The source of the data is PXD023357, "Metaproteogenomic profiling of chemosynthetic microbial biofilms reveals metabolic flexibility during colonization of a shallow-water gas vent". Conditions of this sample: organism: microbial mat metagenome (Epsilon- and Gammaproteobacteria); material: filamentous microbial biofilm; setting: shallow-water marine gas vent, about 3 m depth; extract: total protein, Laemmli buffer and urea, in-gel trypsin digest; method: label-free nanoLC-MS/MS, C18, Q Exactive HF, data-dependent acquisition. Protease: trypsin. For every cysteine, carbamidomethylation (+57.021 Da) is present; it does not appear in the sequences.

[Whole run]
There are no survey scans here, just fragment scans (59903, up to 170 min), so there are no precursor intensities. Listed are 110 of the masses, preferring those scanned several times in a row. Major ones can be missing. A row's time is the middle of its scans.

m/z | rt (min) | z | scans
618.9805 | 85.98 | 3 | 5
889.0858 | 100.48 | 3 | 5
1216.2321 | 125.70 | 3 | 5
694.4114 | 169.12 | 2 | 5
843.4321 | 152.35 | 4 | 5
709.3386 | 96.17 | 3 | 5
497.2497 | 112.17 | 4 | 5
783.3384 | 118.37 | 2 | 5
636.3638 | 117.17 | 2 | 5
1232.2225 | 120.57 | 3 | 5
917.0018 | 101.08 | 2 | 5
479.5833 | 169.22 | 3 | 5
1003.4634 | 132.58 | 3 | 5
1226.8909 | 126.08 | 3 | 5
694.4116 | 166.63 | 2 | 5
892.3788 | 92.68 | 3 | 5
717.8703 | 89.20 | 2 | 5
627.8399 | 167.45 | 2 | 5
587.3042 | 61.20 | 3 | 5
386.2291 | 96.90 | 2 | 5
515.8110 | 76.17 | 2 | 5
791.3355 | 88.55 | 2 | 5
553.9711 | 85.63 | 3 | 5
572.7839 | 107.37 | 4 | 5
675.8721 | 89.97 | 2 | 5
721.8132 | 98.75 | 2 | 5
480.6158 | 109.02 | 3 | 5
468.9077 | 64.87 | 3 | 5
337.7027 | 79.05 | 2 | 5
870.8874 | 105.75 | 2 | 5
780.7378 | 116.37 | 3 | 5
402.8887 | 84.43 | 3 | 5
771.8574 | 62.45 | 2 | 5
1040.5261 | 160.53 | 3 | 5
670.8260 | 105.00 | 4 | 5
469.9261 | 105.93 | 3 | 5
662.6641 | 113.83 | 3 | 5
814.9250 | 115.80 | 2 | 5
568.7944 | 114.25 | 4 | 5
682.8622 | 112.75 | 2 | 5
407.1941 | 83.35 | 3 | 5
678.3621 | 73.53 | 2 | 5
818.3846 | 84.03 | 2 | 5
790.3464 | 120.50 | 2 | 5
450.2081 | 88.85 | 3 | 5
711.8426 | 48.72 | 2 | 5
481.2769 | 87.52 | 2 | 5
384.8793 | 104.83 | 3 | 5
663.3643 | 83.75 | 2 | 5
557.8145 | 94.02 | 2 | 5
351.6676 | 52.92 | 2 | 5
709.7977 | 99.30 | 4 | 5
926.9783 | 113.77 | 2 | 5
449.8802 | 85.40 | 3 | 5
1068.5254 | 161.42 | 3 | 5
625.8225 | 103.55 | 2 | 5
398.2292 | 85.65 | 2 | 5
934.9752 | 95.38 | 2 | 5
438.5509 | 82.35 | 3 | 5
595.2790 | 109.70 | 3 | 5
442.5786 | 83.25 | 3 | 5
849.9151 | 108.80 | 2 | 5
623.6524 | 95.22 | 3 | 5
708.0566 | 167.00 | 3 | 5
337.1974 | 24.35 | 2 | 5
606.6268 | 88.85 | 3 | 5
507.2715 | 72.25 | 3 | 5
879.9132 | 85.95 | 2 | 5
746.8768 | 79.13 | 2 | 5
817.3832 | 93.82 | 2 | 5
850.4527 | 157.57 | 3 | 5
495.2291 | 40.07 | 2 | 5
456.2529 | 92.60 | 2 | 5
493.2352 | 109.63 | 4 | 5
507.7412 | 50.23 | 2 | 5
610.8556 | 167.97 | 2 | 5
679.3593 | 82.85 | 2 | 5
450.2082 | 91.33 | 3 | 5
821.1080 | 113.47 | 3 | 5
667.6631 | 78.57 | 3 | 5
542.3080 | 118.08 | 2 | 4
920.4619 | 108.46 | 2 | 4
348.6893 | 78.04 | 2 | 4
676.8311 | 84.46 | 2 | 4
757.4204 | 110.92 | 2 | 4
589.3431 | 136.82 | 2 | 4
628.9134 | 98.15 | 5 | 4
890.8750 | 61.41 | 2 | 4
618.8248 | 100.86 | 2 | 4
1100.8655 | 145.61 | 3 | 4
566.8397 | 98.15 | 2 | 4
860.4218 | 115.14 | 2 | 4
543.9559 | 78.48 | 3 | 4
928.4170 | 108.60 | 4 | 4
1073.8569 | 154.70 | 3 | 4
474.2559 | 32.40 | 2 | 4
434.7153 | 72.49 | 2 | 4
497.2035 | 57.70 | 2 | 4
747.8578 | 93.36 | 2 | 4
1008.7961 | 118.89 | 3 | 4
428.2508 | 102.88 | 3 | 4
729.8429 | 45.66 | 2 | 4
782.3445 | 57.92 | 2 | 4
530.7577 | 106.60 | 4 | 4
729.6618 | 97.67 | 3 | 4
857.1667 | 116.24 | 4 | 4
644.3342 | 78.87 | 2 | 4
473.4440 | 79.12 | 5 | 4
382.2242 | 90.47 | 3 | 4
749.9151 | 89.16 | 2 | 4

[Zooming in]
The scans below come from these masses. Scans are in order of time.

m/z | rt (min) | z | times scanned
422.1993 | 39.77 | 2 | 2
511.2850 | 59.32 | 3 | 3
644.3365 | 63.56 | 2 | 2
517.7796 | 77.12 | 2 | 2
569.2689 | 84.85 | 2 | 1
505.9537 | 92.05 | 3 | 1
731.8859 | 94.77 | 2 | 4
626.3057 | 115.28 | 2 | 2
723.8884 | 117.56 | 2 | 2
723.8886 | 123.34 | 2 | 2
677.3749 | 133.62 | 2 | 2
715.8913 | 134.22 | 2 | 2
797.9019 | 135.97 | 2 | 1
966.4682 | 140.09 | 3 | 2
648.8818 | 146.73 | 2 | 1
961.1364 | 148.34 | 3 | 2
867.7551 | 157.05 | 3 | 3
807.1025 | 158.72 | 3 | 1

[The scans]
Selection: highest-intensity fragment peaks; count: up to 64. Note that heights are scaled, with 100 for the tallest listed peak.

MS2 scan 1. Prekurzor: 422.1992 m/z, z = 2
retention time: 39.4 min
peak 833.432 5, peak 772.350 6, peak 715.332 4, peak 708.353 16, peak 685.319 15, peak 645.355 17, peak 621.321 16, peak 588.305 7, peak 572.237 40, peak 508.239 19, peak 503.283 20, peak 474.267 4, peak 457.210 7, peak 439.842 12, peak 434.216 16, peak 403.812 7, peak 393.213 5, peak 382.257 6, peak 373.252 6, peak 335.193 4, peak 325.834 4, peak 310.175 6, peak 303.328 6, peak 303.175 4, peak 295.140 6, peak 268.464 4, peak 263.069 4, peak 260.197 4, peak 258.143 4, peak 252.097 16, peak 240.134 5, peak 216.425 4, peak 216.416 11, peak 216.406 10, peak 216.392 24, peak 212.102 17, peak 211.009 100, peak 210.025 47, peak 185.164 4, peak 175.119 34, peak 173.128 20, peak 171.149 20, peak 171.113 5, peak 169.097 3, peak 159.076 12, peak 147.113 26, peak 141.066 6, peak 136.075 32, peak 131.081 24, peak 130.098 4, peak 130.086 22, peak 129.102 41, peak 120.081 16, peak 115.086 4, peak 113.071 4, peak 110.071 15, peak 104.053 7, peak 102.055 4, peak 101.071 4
First choice: ASIDM[Oxidation]YK [98%]
Identified fragments:
147.11 → y1
310.18 → y2
457.21 → y3
572.24 → y4
685.32 → y5
772.35 → y6
159.08 → b2
129.10 → y1-H2O
130.09 → y1-NH3
393.21 → y3-CH4SO
508.24 → y4-CH4SO
621.32 → y5-CH4SO
708.35 → y6-CH4SO
141.07 → b2-H2O
131.08 → a2
104.05 → Imm-M
136.08 → Imm-Y

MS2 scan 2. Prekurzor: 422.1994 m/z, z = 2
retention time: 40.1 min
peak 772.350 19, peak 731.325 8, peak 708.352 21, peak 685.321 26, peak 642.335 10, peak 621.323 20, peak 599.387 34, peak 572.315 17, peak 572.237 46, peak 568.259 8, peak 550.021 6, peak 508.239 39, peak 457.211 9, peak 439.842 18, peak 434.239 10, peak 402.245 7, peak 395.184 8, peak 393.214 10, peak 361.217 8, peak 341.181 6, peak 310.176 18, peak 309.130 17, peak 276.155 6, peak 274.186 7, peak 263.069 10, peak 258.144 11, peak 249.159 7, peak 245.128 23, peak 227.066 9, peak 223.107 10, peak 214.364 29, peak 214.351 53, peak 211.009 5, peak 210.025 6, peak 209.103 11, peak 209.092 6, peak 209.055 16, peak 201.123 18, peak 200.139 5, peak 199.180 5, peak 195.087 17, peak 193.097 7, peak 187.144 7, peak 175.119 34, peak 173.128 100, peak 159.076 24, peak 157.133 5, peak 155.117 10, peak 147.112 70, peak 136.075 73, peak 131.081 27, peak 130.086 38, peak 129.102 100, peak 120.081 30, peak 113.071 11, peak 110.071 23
Same precursor as scan 1. The peaks in common include that scan's b2, y1, y2, y3, y4, y5 and y6.
First choice: ASIDM[Oxidation]YK [98%]
Identified fragments:
147.11 → y1
310.18 → y2
457.21 → y3
572.24 → y4
685.32 → y5
772.35 → y6
159.08 → b2
129.10 → y1-H2O
130.09 → y1-NH3
393.21 → y3-CH4SO
508.24 → y4-CH4SO
621.32 → y5-CH4SO
708.35 → y6-CH4SO
131.08 → a2
136.08 → Imm-Y

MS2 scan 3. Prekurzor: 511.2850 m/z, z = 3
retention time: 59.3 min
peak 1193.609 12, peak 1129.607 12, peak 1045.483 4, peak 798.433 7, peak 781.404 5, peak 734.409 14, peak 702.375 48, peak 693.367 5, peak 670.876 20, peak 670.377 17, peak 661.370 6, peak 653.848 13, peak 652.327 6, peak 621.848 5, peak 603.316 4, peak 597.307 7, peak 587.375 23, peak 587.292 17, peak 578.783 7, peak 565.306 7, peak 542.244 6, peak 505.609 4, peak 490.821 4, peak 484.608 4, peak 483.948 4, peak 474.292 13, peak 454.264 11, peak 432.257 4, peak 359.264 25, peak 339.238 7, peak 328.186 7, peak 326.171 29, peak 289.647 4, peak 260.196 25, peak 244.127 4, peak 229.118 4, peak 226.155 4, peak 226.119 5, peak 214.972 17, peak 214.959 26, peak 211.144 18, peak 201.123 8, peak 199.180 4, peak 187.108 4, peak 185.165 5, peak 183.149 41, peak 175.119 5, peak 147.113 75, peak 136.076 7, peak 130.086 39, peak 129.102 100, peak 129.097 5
First choice: KPIDTDKM[Oxidation]IDVLK [99%]
Identified fragments:
147.11 → y1
260.20 → y2
359.26 → y3
474.29 → y4
587.38 → y5
734.41 → y6
1193.61 → y10
597.31 → y10^2+
653.85 → y11^2+
702.38 → y12^2+
226.16 → b2
339.24 → b3
454.26 → b4
798.43 → b7
587.29 → b10^2+
693.37 → b12^2+
129.10 → y1-H2O
130.09 → y1-NH3
1129.61 → y10-CH4SO
565.31 → y10-CH4SO^2+
621.85 → y11-CH4SO^2+
670.38 → y12-CH4SO^2+
652.33 → b6-H2O
781.40 → b7-NH3
578.78 → b10-NH3^2+
505.61 → precursor-NH3^3+
183.15 → int PI-CO
201.12 → int ID-CO
211.14 → int PI
229.12 → int ID
244.13 → int DK
326.17 → int PID
328.19 → int IDV
542.24 → int PIDTD
670.88 → y12-CH4SO^2+ iso1

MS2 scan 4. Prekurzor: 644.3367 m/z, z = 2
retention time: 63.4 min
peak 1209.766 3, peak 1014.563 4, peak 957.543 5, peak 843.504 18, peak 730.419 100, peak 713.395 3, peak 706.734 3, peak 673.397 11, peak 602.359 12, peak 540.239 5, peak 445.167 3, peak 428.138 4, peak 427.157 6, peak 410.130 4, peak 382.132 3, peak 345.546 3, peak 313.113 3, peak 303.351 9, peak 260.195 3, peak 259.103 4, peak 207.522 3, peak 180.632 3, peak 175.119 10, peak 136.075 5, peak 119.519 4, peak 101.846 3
First choice: EGSGNIGATNVLR [99%]
Identified fragments:
175.12 → y1
602.36 → y5
673.40 → y6
730.42 → y7
843.50 → y8
957.54 → y9
1014.56 → y10
445.17 → b5
713.40 → y7-NH3
313.11 → b4-H2O
427.16 → b5-H2O
428.14 → b5-NH3
540.24 → b6-H2O
259.10 → int SGN

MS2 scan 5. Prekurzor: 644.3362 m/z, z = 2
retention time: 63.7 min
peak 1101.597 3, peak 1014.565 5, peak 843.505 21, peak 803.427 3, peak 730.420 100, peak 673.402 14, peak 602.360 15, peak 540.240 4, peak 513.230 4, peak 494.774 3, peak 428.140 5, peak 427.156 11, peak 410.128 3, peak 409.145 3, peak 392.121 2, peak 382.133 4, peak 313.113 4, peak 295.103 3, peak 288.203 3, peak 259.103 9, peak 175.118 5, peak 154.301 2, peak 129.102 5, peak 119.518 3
Same precursor as scan 4 and at about the same time. Shared peaks include that scan's y1, y5, y6, y7, y8 and y10.
First choice: EGSGNIGATNVLR [99%]
Identified fragments:
175.12 → y1
288.20 → y2
602.36 → y5
673.40 → y6
730.42 → y7
843.51 → y8
1014.57 → y10
1101.60 → y11
313.11 → b4-H2O
427.16 → b5-H2O
428.14 → b5-NH3
540.24 → b6-H2O
259.10 → int SGN

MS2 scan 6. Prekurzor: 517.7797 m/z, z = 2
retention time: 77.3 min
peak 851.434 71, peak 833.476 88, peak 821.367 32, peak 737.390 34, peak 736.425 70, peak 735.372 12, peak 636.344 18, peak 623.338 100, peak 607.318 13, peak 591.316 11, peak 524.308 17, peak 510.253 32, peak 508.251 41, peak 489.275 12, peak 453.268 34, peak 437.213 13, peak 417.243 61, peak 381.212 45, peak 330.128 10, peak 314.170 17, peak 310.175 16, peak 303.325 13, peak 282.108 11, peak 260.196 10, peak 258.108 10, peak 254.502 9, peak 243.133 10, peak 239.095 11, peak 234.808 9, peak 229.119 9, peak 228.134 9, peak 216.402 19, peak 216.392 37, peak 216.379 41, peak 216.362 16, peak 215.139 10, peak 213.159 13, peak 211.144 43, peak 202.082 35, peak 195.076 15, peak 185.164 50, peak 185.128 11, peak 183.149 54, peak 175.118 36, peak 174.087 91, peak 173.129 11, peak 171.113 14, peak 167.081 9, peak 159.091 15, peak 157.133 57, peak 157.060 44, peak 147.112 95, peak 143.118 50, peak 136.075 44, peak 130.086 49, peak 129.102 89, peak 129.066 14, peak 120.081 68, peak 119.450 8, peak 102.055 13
First choice: NSPLLEAYK [99%]
Identified fragments:
147.11 → y1
310.18 → y2
381.21 → y3
510.25 → y4
623.34 → y5
736.43 → y6
833.48 → y7
417.24 → y7^2+
202.08 → b2
129.10 → y1-H2O
130.09 → y1-NH3
282.11 → b3-NH3
174.09 → a2
314.17 → int LEA
453.27 → int PLLE
524.31 → int PLLEA
102.06 → Imm-E
136.08 → Imm-Y

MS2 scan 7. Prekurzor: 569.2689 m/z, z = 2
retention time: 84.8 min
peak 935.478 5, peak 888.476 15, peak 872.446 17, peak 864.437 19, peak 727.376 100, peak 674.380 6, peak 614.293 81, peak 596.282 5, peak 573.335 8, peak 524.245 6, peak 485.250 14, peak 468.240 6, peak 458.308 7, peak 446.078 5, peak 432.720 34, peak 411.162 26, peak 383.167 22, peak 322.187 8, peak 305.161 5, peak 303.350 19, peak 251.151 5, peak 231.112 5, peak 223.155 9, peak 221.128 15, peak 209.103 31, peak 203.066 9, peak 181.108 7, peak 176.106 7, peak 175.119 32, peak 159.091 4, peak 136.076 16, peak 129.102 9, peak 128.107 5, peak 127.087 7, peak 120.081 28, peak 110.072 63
First choice: SDAHIEYFR [99%]
Identified fragments:
175.12 → y1
322.19 → y2
485.25 → y3
614.29 → y4
727.38 → y5
864.44 → y6
432.72 → y6^2+
935.48 → y7
468.24 → y7^2+
203.07 → b2
411.16 → b4
524.25 → b5
305.16 → y2-NH3
596.28 → y4-H2O
383.17 → a4
181.11 → int AH-CO
209.10 → int AH
223.16 → int HI-CO
251.15 → int HI
110.07 → Imm-H
120.08 → Imm-F
136.08 → Imm-Y

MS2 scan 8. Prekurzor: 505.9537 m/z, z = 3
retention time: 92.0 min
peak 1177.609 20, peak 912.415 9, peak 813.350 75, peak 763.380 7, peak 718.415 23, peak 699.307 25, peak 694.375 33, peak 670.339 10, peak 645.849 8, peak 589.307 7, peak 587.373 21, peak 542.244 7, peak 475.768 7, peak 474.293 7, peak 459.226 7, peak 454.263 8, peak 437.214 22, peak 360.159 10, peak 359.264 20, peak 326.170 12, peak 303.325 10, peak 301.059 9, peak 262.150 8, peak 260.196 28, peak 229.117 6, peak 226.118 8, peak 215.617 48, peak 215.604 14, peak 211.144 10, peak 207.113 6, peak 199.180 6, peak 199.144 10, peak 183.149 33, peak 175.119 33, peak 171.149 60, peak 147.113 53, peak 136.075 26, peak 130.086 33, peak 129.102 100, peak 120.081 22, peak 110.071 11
Relative to scan 3, this peptide measures about 15.99 Da lighter. Recurring here: that scan's b4, y1, y2, y3, y4 and y5. Shifted by that mass, divided by the ion's charge: scan 3's y6 to 718.42, y10 to 1177.61, y10^2+ to 589.31, y11^2+ to 645.85, y12^2+ to 694.38.
First choice: KPIDTDKMIDVLK [99%]
Identified fragments:
147.11 → y1
260.20 → y2
359.26 → y3
474.29 → y4
587.37 → y5
718.42 → y6
1177.61 → y10
589.31 → y10^2+
645.85 → y11^2+
694.38 → y12^2+
454.26 → b4
670.34 → b6
129.10 → y1-H2O
130.09 → y1-NH3
326.17 → int PID
360.16 → int MID
459.23 → int MIDV
542.24 → int PIDTD

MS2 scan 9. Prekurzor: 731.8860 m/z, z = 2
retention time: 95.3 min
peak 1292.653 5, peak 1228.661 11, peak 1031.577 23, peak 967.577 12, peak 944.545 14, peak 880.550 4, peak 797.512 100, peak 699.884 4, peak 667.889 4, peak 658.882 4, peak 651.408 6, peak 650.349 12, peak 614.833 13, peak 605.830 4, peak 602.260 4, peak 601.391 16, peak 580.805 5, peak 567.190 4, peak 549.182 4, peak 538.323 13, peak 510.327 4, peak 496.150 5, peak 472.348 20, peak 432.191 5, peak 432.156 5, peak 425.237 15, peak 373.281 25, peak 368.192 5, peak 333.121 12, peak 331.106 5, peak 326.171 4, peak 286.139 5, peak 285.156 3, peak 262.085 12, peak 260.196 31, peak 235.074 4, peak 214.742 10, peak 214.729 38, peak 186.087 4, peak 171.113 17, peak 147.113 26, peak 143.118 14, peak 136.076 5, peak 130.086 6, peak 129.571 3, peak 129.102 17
First choice: VAGGM[Oxidation]SM[Oxidation]PVEVILK [99%]
Identified fragments:
147.11 → y1
260.20 → y2
373.28 → y3
472.35 → y4
601.39 → y5
797.51 → y7
944.55 → y8
1031.58 → y9
1292.65 → y12
171.11 → b2
285.16 → b4
432.19 → b5
129.10 → y1-H2O
130.09 → y1-NH3
880.55 → y8-CH4SO
967.58 → y9-CH4SO
580.81 → y10-H2O^2+
1228.66 → y12-CH4SO
368.19 → b5-CH4SO
602.26 → b7-CH4SO
143.12 → a2
699.88 → precursor-CH4SO^2+
186.09 → int AGG
235.07 → int M[Oxidation]S
262.09 → int GGM[Oxidation]
326.17 → int PVE
333.12 → int AGGM[Oxidation]
425.24 → int PVEV
538.32 → int PVEVI
651.41 → int PVEVIL

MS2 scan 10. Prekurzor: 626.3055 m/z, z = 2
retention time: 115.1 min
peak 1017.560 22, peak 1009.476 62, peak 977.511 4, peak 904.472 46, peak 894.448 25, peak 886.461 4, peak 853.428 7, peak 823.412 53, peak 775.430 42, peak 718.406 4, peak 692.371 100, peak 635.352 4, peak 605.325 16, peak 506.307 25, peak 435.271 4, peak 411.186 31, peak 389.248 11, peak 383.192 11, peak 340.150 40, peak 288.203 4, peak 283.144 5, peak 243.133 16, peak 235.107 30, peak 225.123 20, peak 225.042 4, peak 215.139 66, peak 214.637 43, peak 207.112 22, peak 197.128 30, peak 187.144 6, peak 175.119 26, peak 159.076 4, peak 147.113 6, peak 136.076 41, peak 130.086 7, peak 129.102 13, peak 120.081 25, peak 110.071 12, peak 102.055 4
First choice: EIDAMGEAFIR [99%]
Identified fragments:
175.12 → y1
288.20 → y2
435.27 → y3
506.31 → y4
635.35 → y5
692.37 → y6
823.41 → y7
894.45 → y8
1009.48 → y9
243.13 → b2
225.12 → b2-H2O
340.15 → b3-H2O
411.19 → b4-H2O
102.06 → a1
215.14 → a2
120.08 → Imm-F
Another precursor seems to contribute: YAIEGLTDTLR/2 at m/z 626.33, with b2 235.11, y3 389.25, y5 605.33, y6 718.41, y7 775.43, y8 904.47, y9 1017.56

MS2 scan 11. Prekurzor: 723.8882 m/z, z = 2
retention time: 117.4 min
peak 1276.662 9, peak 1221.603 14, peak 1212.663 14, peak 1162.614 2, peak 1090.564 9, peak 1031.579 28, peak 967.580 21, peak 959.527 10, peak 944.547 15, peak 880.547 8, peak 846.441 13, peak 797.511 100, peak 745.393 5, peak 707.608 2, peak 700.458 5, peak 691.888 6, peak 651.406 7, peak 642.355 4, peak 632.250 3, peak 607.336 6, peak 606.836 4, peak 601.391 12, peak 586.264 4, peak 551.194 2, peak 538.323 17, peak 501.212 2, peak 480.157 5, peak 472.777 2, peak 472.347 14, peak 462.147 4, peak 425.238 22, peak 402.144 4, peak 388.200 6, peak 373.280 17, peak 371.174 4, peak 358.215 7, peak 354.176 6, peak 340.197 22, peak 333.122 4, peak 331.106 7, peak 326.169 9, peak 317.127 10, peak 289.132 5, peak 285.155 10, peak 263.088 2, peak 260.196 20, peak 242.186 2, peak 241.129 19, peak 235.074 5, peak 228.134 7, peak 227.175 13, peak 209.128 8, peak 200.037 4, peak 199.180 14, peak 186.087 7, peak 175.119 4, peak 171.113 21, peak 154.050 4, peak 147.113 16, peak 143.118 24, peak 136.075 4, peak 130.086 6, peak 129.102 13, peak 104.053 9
Relative to scan 9, the neutral mass is about 16.00 Da lighter. Shared peaks include that scan's y1, y2, y3, y4, y5, y7, y8 and y9. Moved by the same mass: that scan's y12 to 1276.66.
First choice: VAGGMSM[Oxidation]PVEVILK [99%]
Identified fragments:
147.11 → y1
260.20 → y2
373.28 → y3
472.35 → y4
601.39 → y5
700.46 → y6
797.51 → y7
944.55 → y8
472.78 → y8^2+
1031.58 → y9
1162.61 → y10
1276.66 → y12
171.11 → b2
228.13 → b3
285.16 → b4
129.10 → y1-H2O
130.09 → y1-NH3
242.19 → y2-H2O
880.55 → y8-CH4SO
967.58 → y9-CH4SO
1212.66 → y12-CH4SO
586.26 → b7-CH4SO
632.25 → b7-H2O
143.12 → a2
691.89 → precursor-CH4SO^2+
186.09 → int AGG
199.18 → int IL-CO
227.18 → int IL
235.07 → int SM[Oxidation]
317.13 → int AGGM
326.17 → int PVE
333.12 → int GGMS
425.24 → int PVEV
538.32 → int PVEVI
651.41 → int PVEVIL
104.05 → Imm-M

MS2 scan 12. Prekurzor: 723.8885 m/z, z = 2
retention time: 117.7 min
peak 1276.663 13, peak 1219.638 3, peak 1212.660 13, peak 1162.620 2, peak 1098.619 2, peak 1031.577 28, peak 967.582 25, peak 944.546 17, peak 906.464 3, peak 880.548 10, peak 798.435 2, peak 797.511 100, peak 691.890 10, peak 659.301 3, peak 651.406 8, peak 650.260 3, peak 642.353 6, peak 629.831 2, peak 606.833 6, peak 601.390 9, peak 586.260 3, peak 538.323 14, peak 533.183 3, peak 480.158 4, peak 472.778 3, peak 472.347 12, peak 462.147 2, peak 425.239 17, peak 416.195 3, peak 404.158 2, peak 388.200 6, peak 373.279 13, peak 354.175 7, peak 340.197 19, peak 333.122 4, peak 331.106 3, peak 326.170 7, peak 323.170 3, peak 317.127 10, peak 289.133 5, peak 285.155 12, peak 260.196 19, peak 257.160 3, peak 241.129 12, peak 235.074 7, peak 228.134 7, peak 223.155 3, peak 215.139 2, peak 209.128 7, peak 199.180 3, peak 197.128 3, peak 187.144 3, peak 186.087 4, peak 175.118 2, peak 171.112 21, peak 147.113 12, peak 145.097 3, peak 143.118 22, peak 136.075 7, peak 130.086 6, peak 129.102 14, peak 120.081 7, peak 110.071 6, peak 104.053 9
Same precursor as scan 11 and at about the same time. The peaks in common include scan 11's y4, y5, y7, y8, y8^2+, y9, y10 and y12.
First choice: VAGGMSM[Oxidation]PVEVILK [99%]
Identified fragments:
147.11 → y1
260.20 → y2
373.28 → y3
472.35 → y4
601.39 → y5
797.51 → y7
944.55 → y8
472.78 → y8^2+
1031.58 → y9
1162.62 → y10
1219.64 → y11
1276.66 → y12
171.11 → b2
228.13 → b3
285.16 → b4
416.20 → b5
650.26 → b7
129.10 → y1-H2O
130.09 → y1-NH3
880.55 → y8-CH4SO
967.58 → y9-CH4SO
1098.62 → y10-CH4SO
1212.66 → y12-CH4SO
629.83 → y12-H2O^2+
586.26 → b7-CH4SO
143.12 → a2
257.16 → a4
388.20 → a5
691.89 → precursor-CH4SO^2+
186.09 → int AGG
197.13 → int PV
235.07 → int SM[Oxidation]
317.13 → int AGGM
326.17 → int PVE
333.12 → int GGMS
425.24 → int PVEV
538.32 → int PVEVI
651.41 → int PVEVIL
104.05 → Imm-M

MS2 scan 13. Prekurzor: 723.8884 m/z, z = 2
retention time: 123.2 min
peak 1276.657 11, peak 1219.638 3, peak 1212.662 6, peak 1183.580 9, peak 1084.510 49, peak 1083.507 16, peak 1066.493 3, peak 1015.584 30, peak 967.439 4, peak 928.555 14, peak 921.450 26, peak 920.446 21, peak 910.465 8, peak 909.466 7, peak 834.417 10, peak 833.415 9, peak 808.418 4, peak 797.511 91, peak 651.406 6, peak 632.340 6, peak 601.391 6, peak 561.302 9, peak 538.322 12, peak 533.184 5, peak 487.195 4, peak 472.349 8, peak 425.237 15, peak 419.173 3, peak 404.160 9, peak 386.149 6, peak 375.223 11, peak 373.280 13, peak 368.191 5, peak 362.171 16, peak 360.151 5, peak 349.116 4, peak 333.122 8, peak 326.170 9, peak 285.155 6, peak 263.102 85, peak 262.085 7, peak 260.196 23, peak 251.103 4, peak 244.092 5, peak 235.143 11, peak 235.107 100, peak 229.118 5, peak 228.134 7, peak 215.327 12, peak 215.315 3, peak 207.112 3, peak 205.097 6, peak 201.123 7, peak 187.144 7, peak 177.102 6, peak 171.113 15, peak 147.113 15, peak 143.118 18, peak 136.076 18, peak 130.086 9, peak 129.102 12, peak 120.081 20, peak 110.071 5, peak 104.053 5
Same precursor as scan 12, but 5 min later. A modification may sit on another residue here, which would move the fragments between the two sites. The peaks in common include scan 12's y1, y2, y3, y4, y5, y7, y11 and y12.
First choice: VAGGM[Oxidation]SMPVEVILK [99%]
Identified fragments:
147.11 → y1
260.20 → y2
373.28 → y3
472.35 → y4
601.39 → y5
797.51 → y7
928.56 → y8
1015.58 → y9
1219.64 → y11
1276.66 → y12
171.11 → b2
228.13 → b3
285.16 → b4
129.10 → y1-H2O
130.09 → y1-NH3
1212.66 → y12-CH4SO
368.19 → b5-CH4SO
143.12 → a2
262.09 → int GGM[Oxidation]
326.17 → int PVE
333.12 → int AGGM[Oxidation]
349.12 → int GGM[Oxidation]S
425.24 → int PVEV
538.32 → int PVEVI
651.41 → int PVEVIL
104.05 → Imm-M
Another precursor seems to contribute: DFVYSSNAWDLK/2 at m/z 722.84, with b2 263.10, b3 362.17, y3 375.22, y4 561.30, y5 632.34, y7 833.42, y8 920.45, y9 1083.51

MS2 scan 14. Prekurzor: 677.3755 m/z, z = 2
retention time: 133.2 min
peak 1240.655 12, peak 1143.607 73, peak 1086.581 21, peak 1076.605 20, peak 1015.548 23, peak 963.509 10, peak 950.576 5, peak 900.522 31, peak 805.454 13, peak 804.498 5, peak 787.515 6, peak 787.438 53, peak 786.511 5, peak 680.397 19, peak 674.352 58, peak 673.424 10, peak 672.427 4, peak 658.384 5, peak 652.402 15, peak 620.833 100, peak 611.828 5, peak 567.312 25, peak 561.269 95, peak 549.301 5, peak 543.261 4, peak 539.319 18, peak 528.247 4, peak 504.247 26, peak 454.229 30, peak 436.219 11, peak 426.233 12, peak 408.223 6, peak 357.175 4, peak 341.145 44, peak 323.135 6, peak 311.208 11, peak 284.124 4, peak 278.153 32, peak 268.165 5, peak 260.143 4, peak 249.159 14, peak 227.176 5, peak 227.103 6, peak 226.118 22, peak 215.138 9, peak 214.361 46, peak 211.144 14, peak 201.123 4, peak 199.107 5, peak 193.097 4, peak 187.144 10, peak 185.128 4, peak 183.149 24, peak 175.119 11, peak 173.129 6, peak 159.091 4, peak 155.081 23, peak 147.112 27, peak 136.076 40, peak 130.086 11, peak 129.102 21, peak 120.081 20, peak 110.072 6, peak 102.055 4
First choice: LPGADLLLGPEMK [99%]
Identified fragments:
147.11 → y1
278.15 → y2
504.25 → y4
561.27 → y5
674.35 → y6
787.44 → y7
900.52 → y8
1015.55 → y9
1086.58 → y10
1143.61 → y11
1240.66 → y12
620.83 → y12^2+
211.14 → b2
268.17 → b3
454.23 → b5
567.31 → b6
680.40 → b7
1076.61 → b11
129.10 → y1-H2O
130.09 → y1-NH3
260.14 → y2-H2O
543.26 → y5-H2O
611.83 → y12-H2O^2+
436.22 → b5-H2O
549.30 → b6-H2O
183.15 → a2
426.23 → a5
539.32 → a6
652.40 → a7
155.08 → int PG
199.11 → int PE-CO
226.12 → int PGA
227.10 → int PE
227.18 → int LL
284.12 → int GPE
341.15 → int PGAD
357.18 → int GADL
102.06 → Imm-E

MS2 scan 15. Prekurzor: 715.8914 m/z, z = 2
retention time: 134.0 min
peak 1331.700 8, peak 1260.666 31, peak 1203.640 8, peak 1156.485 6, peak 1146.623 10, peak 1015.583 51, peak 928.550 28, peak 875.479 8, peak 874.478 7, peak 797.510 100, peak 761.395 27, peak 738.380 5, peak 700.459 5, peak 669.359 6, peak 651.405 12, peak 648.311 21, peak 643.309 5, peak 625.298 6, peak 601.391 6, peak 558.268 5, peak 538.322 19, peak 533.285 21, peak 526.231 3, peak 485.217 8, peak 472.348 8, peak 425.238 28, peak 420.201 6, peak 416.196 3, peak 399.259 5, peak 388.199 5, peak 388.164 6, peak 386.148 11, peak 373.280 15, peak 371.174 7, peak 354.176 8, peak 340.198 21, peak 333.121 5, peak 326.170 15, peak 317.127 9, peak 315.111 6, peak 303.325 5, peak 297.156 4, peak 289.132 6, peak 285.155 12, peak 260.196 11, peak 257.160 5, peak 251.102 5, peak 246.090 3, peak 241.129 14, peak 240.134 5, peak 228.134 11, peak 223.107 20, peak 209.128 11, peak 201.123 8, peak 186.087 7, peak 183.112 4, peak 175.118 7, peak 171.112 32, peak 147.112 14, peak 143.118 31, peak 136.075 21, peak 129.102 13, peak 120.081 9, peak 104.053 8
Compared with scan 11, the neutral mass is about 15.99 Da lighter. The peaks in common include scan 11's b4, y1, y2, y3, y4, y5, y6 and y7. Moved by the same mass: scan 11's y8 to 928.55, y9 to 1015.58, y10 to 1146.62, y12 to 1260.67.
First choice: VAGGMSMPVEVILK [99%]
Identified fragments:
147.11 → y1
260.20 → y2
373.28 → y3
472.35 → y4
601.39 → y5
700.46 → y6
797.51 → y7
399.26 → y7^2+
928.55 → y8
1015.58 → y9
1146.62 → y10
1203.64 → y11
1260.67 → y12
1331.70 → y13
171.11 → b2
228.13 → b3
285.16 → b4
416.20 → b5
129.10 → y1-H2O
485.22 → b6-H2O
143.12 → a2
257.16 → a4
388.20 → a5
186.09 → int AGG
246.09 → int GGM
317.13 → int AGGM
326.17 → int PVE
333.12 → int GGMS
425.24 → int PVEV
538.32 → int PVEVI
651.41 → int PVEVIL
104.05 → Imm-M

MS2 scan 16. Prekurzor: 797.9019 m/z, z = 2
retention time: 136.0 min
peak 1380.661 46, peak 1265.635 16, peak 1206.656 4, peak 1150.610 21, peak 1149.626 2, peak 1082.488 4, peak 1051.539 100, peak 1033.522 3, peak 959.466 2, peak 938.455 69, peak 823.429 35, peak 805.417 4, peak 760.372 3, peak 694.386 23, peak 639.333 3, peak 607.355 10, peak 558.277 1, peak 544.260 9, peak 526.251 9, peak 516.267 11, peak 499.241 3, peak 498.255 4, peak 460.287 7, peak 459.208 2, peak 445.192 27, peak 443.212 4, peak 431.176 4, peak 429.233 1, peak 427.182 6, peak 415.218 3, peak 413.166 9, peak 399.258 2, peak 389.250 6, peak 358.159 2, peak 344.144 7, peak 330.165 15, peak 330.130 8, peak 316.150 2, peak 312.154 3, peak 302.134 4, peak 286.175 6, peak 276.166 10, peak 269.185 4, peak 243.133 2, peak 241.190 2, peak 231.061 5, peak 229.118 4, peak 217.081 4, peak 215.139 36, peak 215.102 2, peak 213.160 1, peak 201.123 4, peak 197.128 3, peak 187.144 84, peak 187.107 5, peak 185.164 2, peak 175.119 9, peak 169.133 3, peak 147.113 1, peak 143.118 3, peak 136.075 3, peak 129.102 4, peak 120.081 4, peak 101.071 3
First choice: TLDDVLN[Deamidated]ESFAITR [99%]
Identified fragments:
175.12 → y1
276.17 → y2
389.25 → y3
460.29 → y4
607.36 → y5
694.39 → y6
823.43 → y7
938.46 → y8
1051.54 → y9
1150.61 → y10
1265.64 → y11
1380.66 → y12
215.14 → b2
330.17 → b3
445.19 → b4
544.26 → b5
805.42 → y7-H2O
1033.52 → y9-H2O
197.13 → b2-H2O
312.15 → b3-H2O
427.18 → b4-H2O
526.25 → b5-H2O
639.33 → b6-H2O
187.14 → a2
516.27 → a5
185.16 → int VL-CO
187.11 → int DV-CO
201.12 → int LD-CO
213.16 → int VL
215.10 → int DV
217.08 → int ES
229.12 → int LD
231.06 → int DD
286.18 → int AIT
330.13 → int DDV
344.14 → int LDD
358.16 → int LN[Deamidated]E
443.21 → int LDDV
120.08 → Imm-F

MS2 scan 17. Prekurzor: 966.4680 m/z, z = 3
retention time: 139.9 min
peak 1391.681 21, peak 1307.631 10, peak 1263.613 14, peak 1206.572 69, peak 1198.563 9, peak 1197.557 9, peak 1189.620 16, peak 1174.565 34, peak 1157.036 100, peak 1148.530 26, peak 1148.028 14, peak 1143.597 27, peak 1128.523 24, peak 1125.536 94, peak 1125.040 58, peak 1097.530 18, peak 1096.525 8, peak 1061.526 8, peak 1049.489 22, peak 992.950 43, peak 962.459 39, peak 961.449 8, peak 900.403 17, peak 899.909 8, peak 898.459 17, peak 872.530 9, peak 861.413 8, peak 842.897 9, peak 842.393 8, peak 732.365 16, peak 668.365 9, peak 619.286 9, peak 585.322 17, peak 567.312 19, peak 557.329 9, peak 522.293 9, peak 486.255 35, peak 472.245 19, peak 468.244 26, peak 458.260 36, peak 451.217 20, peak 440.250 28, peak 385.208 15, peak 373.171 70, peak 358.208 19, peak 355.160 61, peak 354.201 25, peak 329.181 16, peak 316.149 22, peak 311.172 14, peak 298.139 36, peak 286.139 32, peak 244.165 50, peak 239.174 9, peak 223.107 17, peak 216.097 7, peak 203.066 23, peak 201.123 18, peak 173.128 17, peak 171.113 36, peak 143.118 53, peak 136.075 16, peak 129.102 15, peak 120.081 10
First choice: GLDSLVGGTIWDEYSN[Deamidated]KVTELM[Oxidation]NNPK [98%]
Identified fragments:
244.17 → y2
358.21 → y3
619.29 → y5
732.37 → y6
861.41 → y7
962.46 → y8
1061.53 → y9
1189.62 → y10
1391.68 → y12
842.39 → y14^2+
899.91 → y15^2+
992.95 → y16^2+
1049.49 → y17^2+
1128.52 → y19^2+
1157.04 → y20^2+
1206.57 → y21^2+
171.11 → b2
286.14 → b3
373.17 → b4
486.26 → b5
585.32 → b6
129.10 → y1-H2O
898.46 → y8-CH4SO
1096.53 → y19-CH4SO^2+
1125.04 → y20-CH4SO^2+
1148.03 → y20-H2O^2+
1148.53 → y20-NH3^2+
1174.57 → y21-CH4SO^2+
1197.56 → y21-H2O^2+
355.16 → b4-H2O
468.24 → b5-H2O
567.31 → b6-H2O
143.12 → a2
458.26 → a5
557.33 → a6
173.13 → int SL-CO
201.12 → int SL
203.07 → int DS
216.10 → int GGT
298.14 → int LDS-H2O
316.15 → int LDS
329.18 → int GGTI
136.08 → Imm-Y
842.90 → y14^2+ iso1
900.40 → y15^2+ iso1
1125.54 → y20-CH4SO^2+ iso1

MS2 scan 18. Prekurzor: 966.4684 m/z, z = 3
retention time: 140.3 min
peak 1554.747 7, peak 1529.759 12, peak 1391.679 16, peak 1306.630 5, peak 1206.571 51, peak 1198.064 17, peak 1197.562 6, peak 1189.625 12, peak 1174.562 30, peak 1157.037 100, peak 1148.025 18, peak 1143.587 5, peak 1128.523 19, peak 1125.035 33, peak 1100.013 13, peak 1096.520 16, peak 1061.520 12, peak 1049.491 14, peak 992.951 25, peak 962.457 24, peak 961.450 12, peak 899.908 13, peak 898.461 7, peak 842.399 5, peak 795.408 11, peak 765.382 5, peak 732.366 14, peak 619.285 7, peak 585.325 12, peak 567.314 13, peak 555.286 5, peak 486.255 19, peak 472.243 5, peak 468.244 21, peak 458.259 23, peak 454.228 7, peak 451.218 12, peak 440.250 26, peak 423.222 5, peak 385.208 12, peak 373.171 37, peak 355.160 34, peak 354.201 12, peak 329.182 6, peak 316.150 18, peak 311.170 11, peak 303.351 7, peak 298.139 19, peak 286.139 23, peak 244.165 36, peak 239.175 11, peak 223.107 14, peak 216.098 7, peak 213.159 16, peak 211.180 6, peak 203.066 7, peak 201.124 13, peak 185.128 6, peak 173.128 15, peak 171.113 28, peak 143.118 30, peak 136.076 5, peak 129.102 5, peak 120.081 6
Same precursor as scan 17 and at about the same time. Recurring here: scan 17's y12, y14^2+, y15^2+, y16^2+, y17^2+, y19^2+, y20^2+ and y21^2+.
First choice: GLDSLVGGTIWDEYSN[Deamidated]KVTELM[Oxidation]NNPK [95%]
Identified fragments:
244.17 → y2
619.29 → y5
732.37 → y6
962.46 → y8
1061.52 → y9
1189.63 → y10
1391.68 → y12
1554.75 → y13
842.40 → y14^2+
899.91 → y15^2+
992.95 → y16^2+
1049.49 → y17^2+
1100.01 → y18^2+
1128.52 → y19^2+
1157.04 → y20^2+
1206.57 → y21^2+
1306.63 → y23^2+
171.11 → b2
286.14 → b3
373.17 → b4
486.26 → b5
585.33 → b6
129.10 → y1-H2O
555.29 → y5-CH4SO
898.46 → y8-CH4SO
1096.52 → y19-CH4SO^2+
1125.04 → y20-CH4SO^2+
1148.03 → y20-H2O^2+
1197.56 → y21-H2O^2+
1198.06 → y21-NH3^2+
355.16 → b4-H2O
468.24 → b5-H2O
567.31 → b6-H2O
143.12 → a2
458.26 → a5
173.13 → int SL-CO
201.12 → int SL
203.07 → int DS
213.16 → int LV
216.10 → int GGT
298.14 → int LDS-H2O
316.15 → int LDS
329.18 → int GGTI
136.08 → Imm-Y

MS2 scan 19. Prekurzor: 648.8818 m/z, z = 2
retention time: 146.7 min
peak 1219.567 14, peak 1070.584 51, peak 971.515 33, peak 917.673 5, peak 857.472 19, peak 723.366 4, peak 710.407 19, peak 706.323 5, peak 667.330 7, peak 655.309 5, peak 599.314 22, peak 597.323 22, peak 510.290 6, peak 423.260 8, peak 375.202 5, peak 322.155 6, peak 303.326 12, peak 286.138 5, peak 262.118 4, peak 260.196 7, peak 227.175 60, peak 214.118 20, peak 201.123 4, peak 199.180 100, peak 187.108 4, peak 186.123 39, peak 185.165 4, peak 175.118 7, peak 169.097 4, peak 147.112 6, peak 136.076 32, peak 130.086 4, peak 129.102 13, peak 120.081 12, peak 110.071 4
First choice: LIVNFITTTFK [98%]
Identified fragments:
147.11 → y1
597.32 → y5
710.41 → y6
857.47 → y7
971.52 → y8
1070.58 → y9
227.18 → b2
129.10 → y1-H2O
130.09 → y1-NH3
423.26 → b4-NH3
199.18 → a2
186.12 → int VN-CO
214.12 → int VN
262.12 → int NF
375.20 → int NFI
120.08 → Imm-F

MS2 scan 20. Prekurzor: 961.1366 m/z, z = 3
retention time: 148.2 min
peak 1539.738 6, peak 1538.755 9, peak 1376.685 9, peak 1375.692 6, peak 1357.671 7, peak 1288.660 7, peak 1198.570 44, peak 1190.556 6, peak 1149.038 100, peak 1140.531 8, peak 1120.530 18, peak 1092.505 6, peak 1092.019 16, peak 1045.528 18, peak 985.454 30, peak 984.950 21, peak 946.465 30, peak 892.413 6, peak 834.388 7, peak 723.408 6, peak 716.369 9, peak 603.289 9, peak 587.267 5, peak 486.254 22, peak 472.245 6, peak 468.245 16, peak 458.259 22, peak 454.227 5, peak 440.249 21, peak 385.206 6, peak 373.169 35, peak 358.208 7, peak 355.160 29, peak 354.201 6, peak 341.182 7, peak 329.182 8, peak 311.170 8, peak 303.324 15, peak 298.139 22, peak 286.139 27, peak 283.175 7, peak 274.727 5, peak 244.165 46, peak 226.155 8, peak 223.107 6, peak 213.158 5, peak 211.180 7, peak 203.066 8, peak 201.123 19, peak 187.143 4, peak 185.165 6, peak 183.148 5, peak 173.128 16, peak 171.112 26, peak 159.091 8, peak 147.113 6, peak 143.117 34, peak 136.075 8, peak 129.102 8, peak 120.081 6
Compared with scan 17, this peptide measures about 15.99 Da lighter. Recurring here: that scan's b2, b3, b4, b5, y2 and y3. Shifted by that mass: scan 17's y5 to 603.29, y6 to 716.37, y8 to 946.47, y9 to 1045.53, y12 to 1375.69.
First choice: GLDSLVGGTIWDEYSN[Deamidated]KVTELMNNPK [99%]
Identified fragments:
147.11 → y1
244.17 → y2
358.21 → y3
472.25 → y4
603.29 → y5
716.37 → y6
946.47 → y8
1045.53 → y9
1288.66 → y11
1375.69 → y12
1538.76 → y13
834.39 → y14^2+
984.95 → y16^2+
1092.02 → y18^2+
1120.53 → y19^2+
1149.04 → y20^2+
1198.57 → y21^2+
171.11 → b2
286.14 → b3
373.17 → b4
486.25 → b5
129.10 → y1-H2O
226.16 → y2-H2O
341.18 → y3-NH3
1357.67 → y12-H2O
1140.53 → y20-NH3^2+
355.16 → b4-H2O
468.25 → b5-H2O
143.12 → a2
458.26 → a5
173.13 → int SL-CO
185.17 → int LV-CO
201.12 → int SL
203.07 → int DS
213.16 → int LV
329.18 → int GGTI
136.08 → Imm-Y
159.09 → Imm-W
985.45 → y16^2+ iso1
1376.69 → y12 iso1

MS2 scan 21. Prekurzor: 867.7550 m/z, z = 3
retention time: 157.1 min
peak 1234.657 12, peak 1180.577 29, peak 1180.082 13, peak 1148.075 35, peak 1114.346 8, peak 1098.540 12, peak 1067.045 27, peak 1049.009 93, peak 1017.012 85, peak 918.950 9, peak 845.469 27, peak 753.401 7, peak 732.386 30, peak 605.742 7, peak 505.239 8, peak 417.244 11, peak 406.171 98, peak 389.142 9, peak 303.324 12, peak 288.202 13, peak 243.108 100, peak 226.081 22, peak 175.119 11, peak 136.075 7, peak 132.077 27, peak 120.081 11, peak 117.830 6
First choice: NKYVPVGPMDIDLFELSLDEIR, carrying a calcium ion in place of two protons (+37.947 Da) at an undetermined site [40%] / none of these [60%]
Identified fragments:
175.12 → y1
288.20 → y2
417.24 → y3
732.39 → y6
845.47 → y7
1234.66 → y10
1098.54 → y19^2+
120.08 → Imm-F
136.08 → Imm-Y

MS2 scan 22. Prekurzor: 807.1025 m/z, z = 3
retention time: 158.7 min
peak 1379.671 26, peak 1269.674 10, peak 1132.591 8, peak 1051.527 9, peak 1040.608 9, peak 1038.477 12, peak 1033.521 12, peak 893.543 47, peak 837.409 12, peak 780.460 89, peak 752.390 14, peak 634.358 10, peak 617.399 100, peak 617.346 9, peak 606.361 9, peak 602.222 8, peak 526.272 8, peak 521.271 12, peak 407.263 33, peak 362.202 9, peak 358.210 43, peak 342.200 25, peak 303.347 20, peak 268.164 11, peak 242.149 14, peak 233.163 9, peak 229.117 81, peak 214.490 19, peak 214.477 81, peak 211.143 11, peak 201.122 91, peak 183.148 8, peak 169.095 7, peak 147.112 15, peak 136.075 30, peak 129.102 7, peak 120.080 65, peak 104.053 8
First choice: DLLQETHLTVNDFIYPLFIK [99%]
Identified fragments:
147.11 → y1
407.26 → y3
617.40 → y5
780.46 → y6
893.54 → y7
1040.61 → y8
1269.67 → y10
229.12 → b2
342.20 → b3
837.41 → b7
1051.53 → b9
526.27 → b9^2+
1379.67 → b12
129.10 → y1-H2O
1033.52 → b9-H2O
1132.59 → b10-H2O
201.12 → a2
183.15 → int PL-CO
211.14 → int PL
242.15 → int LQ
358.21 → int PLF
521.27 → int FIYP
120.08 → Imm-F
136.08 → Imm-Y

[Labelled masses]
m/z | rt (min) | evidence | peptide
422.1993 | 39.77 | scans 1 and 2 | ASIDM[Oxidation]YK
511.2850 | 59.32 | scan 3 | KPIDTDKM[Oxidation]IDVLK
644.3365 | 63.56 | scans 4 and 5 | EGSGNIGATNVLR
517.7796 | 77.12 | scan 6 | NSPLLEAYK
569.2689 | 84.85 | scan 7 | SDAHIEYFR
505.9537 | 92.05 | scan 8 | KPIDTDKMIDVLK
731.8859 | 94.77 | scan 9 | VAGGM[Oxidation]SM[Oxidation]PVEVILK
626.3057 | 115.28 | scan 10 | EIDAMGEAFIR
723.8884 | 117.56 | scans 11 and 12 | VAGGMSM[Oxidation]PVEVILK
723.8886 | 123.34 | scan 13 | VAGGM[Oxidation]SMPVEVILK
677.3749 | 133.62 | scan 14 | LPGADLLLGPEMK
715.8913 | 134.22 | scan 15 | VAGGMSMPVEVILK
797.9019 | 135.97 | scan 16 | TLDDVLN[Deamidated]ESFAITR
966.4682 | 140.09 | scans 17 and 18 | GLDSLVGGTIWDEYSN[Deamidated]KVTELM[Oxidation]NNPK
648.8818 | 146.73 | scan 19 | LIVNFITTTFK
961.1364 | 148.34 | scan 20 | GLDSLVGGTIWDEYSN[Deamidated]KVTELMNNPK
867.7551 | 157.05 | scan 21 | NKYVPVGPMDIDLFELSLDEIR, carrying a calcium ion in place of two protons (+37.947 Da) at an undetermined site (only a guess)
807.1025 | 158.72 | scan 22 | DLLQETHLTVNDFIYPLFIK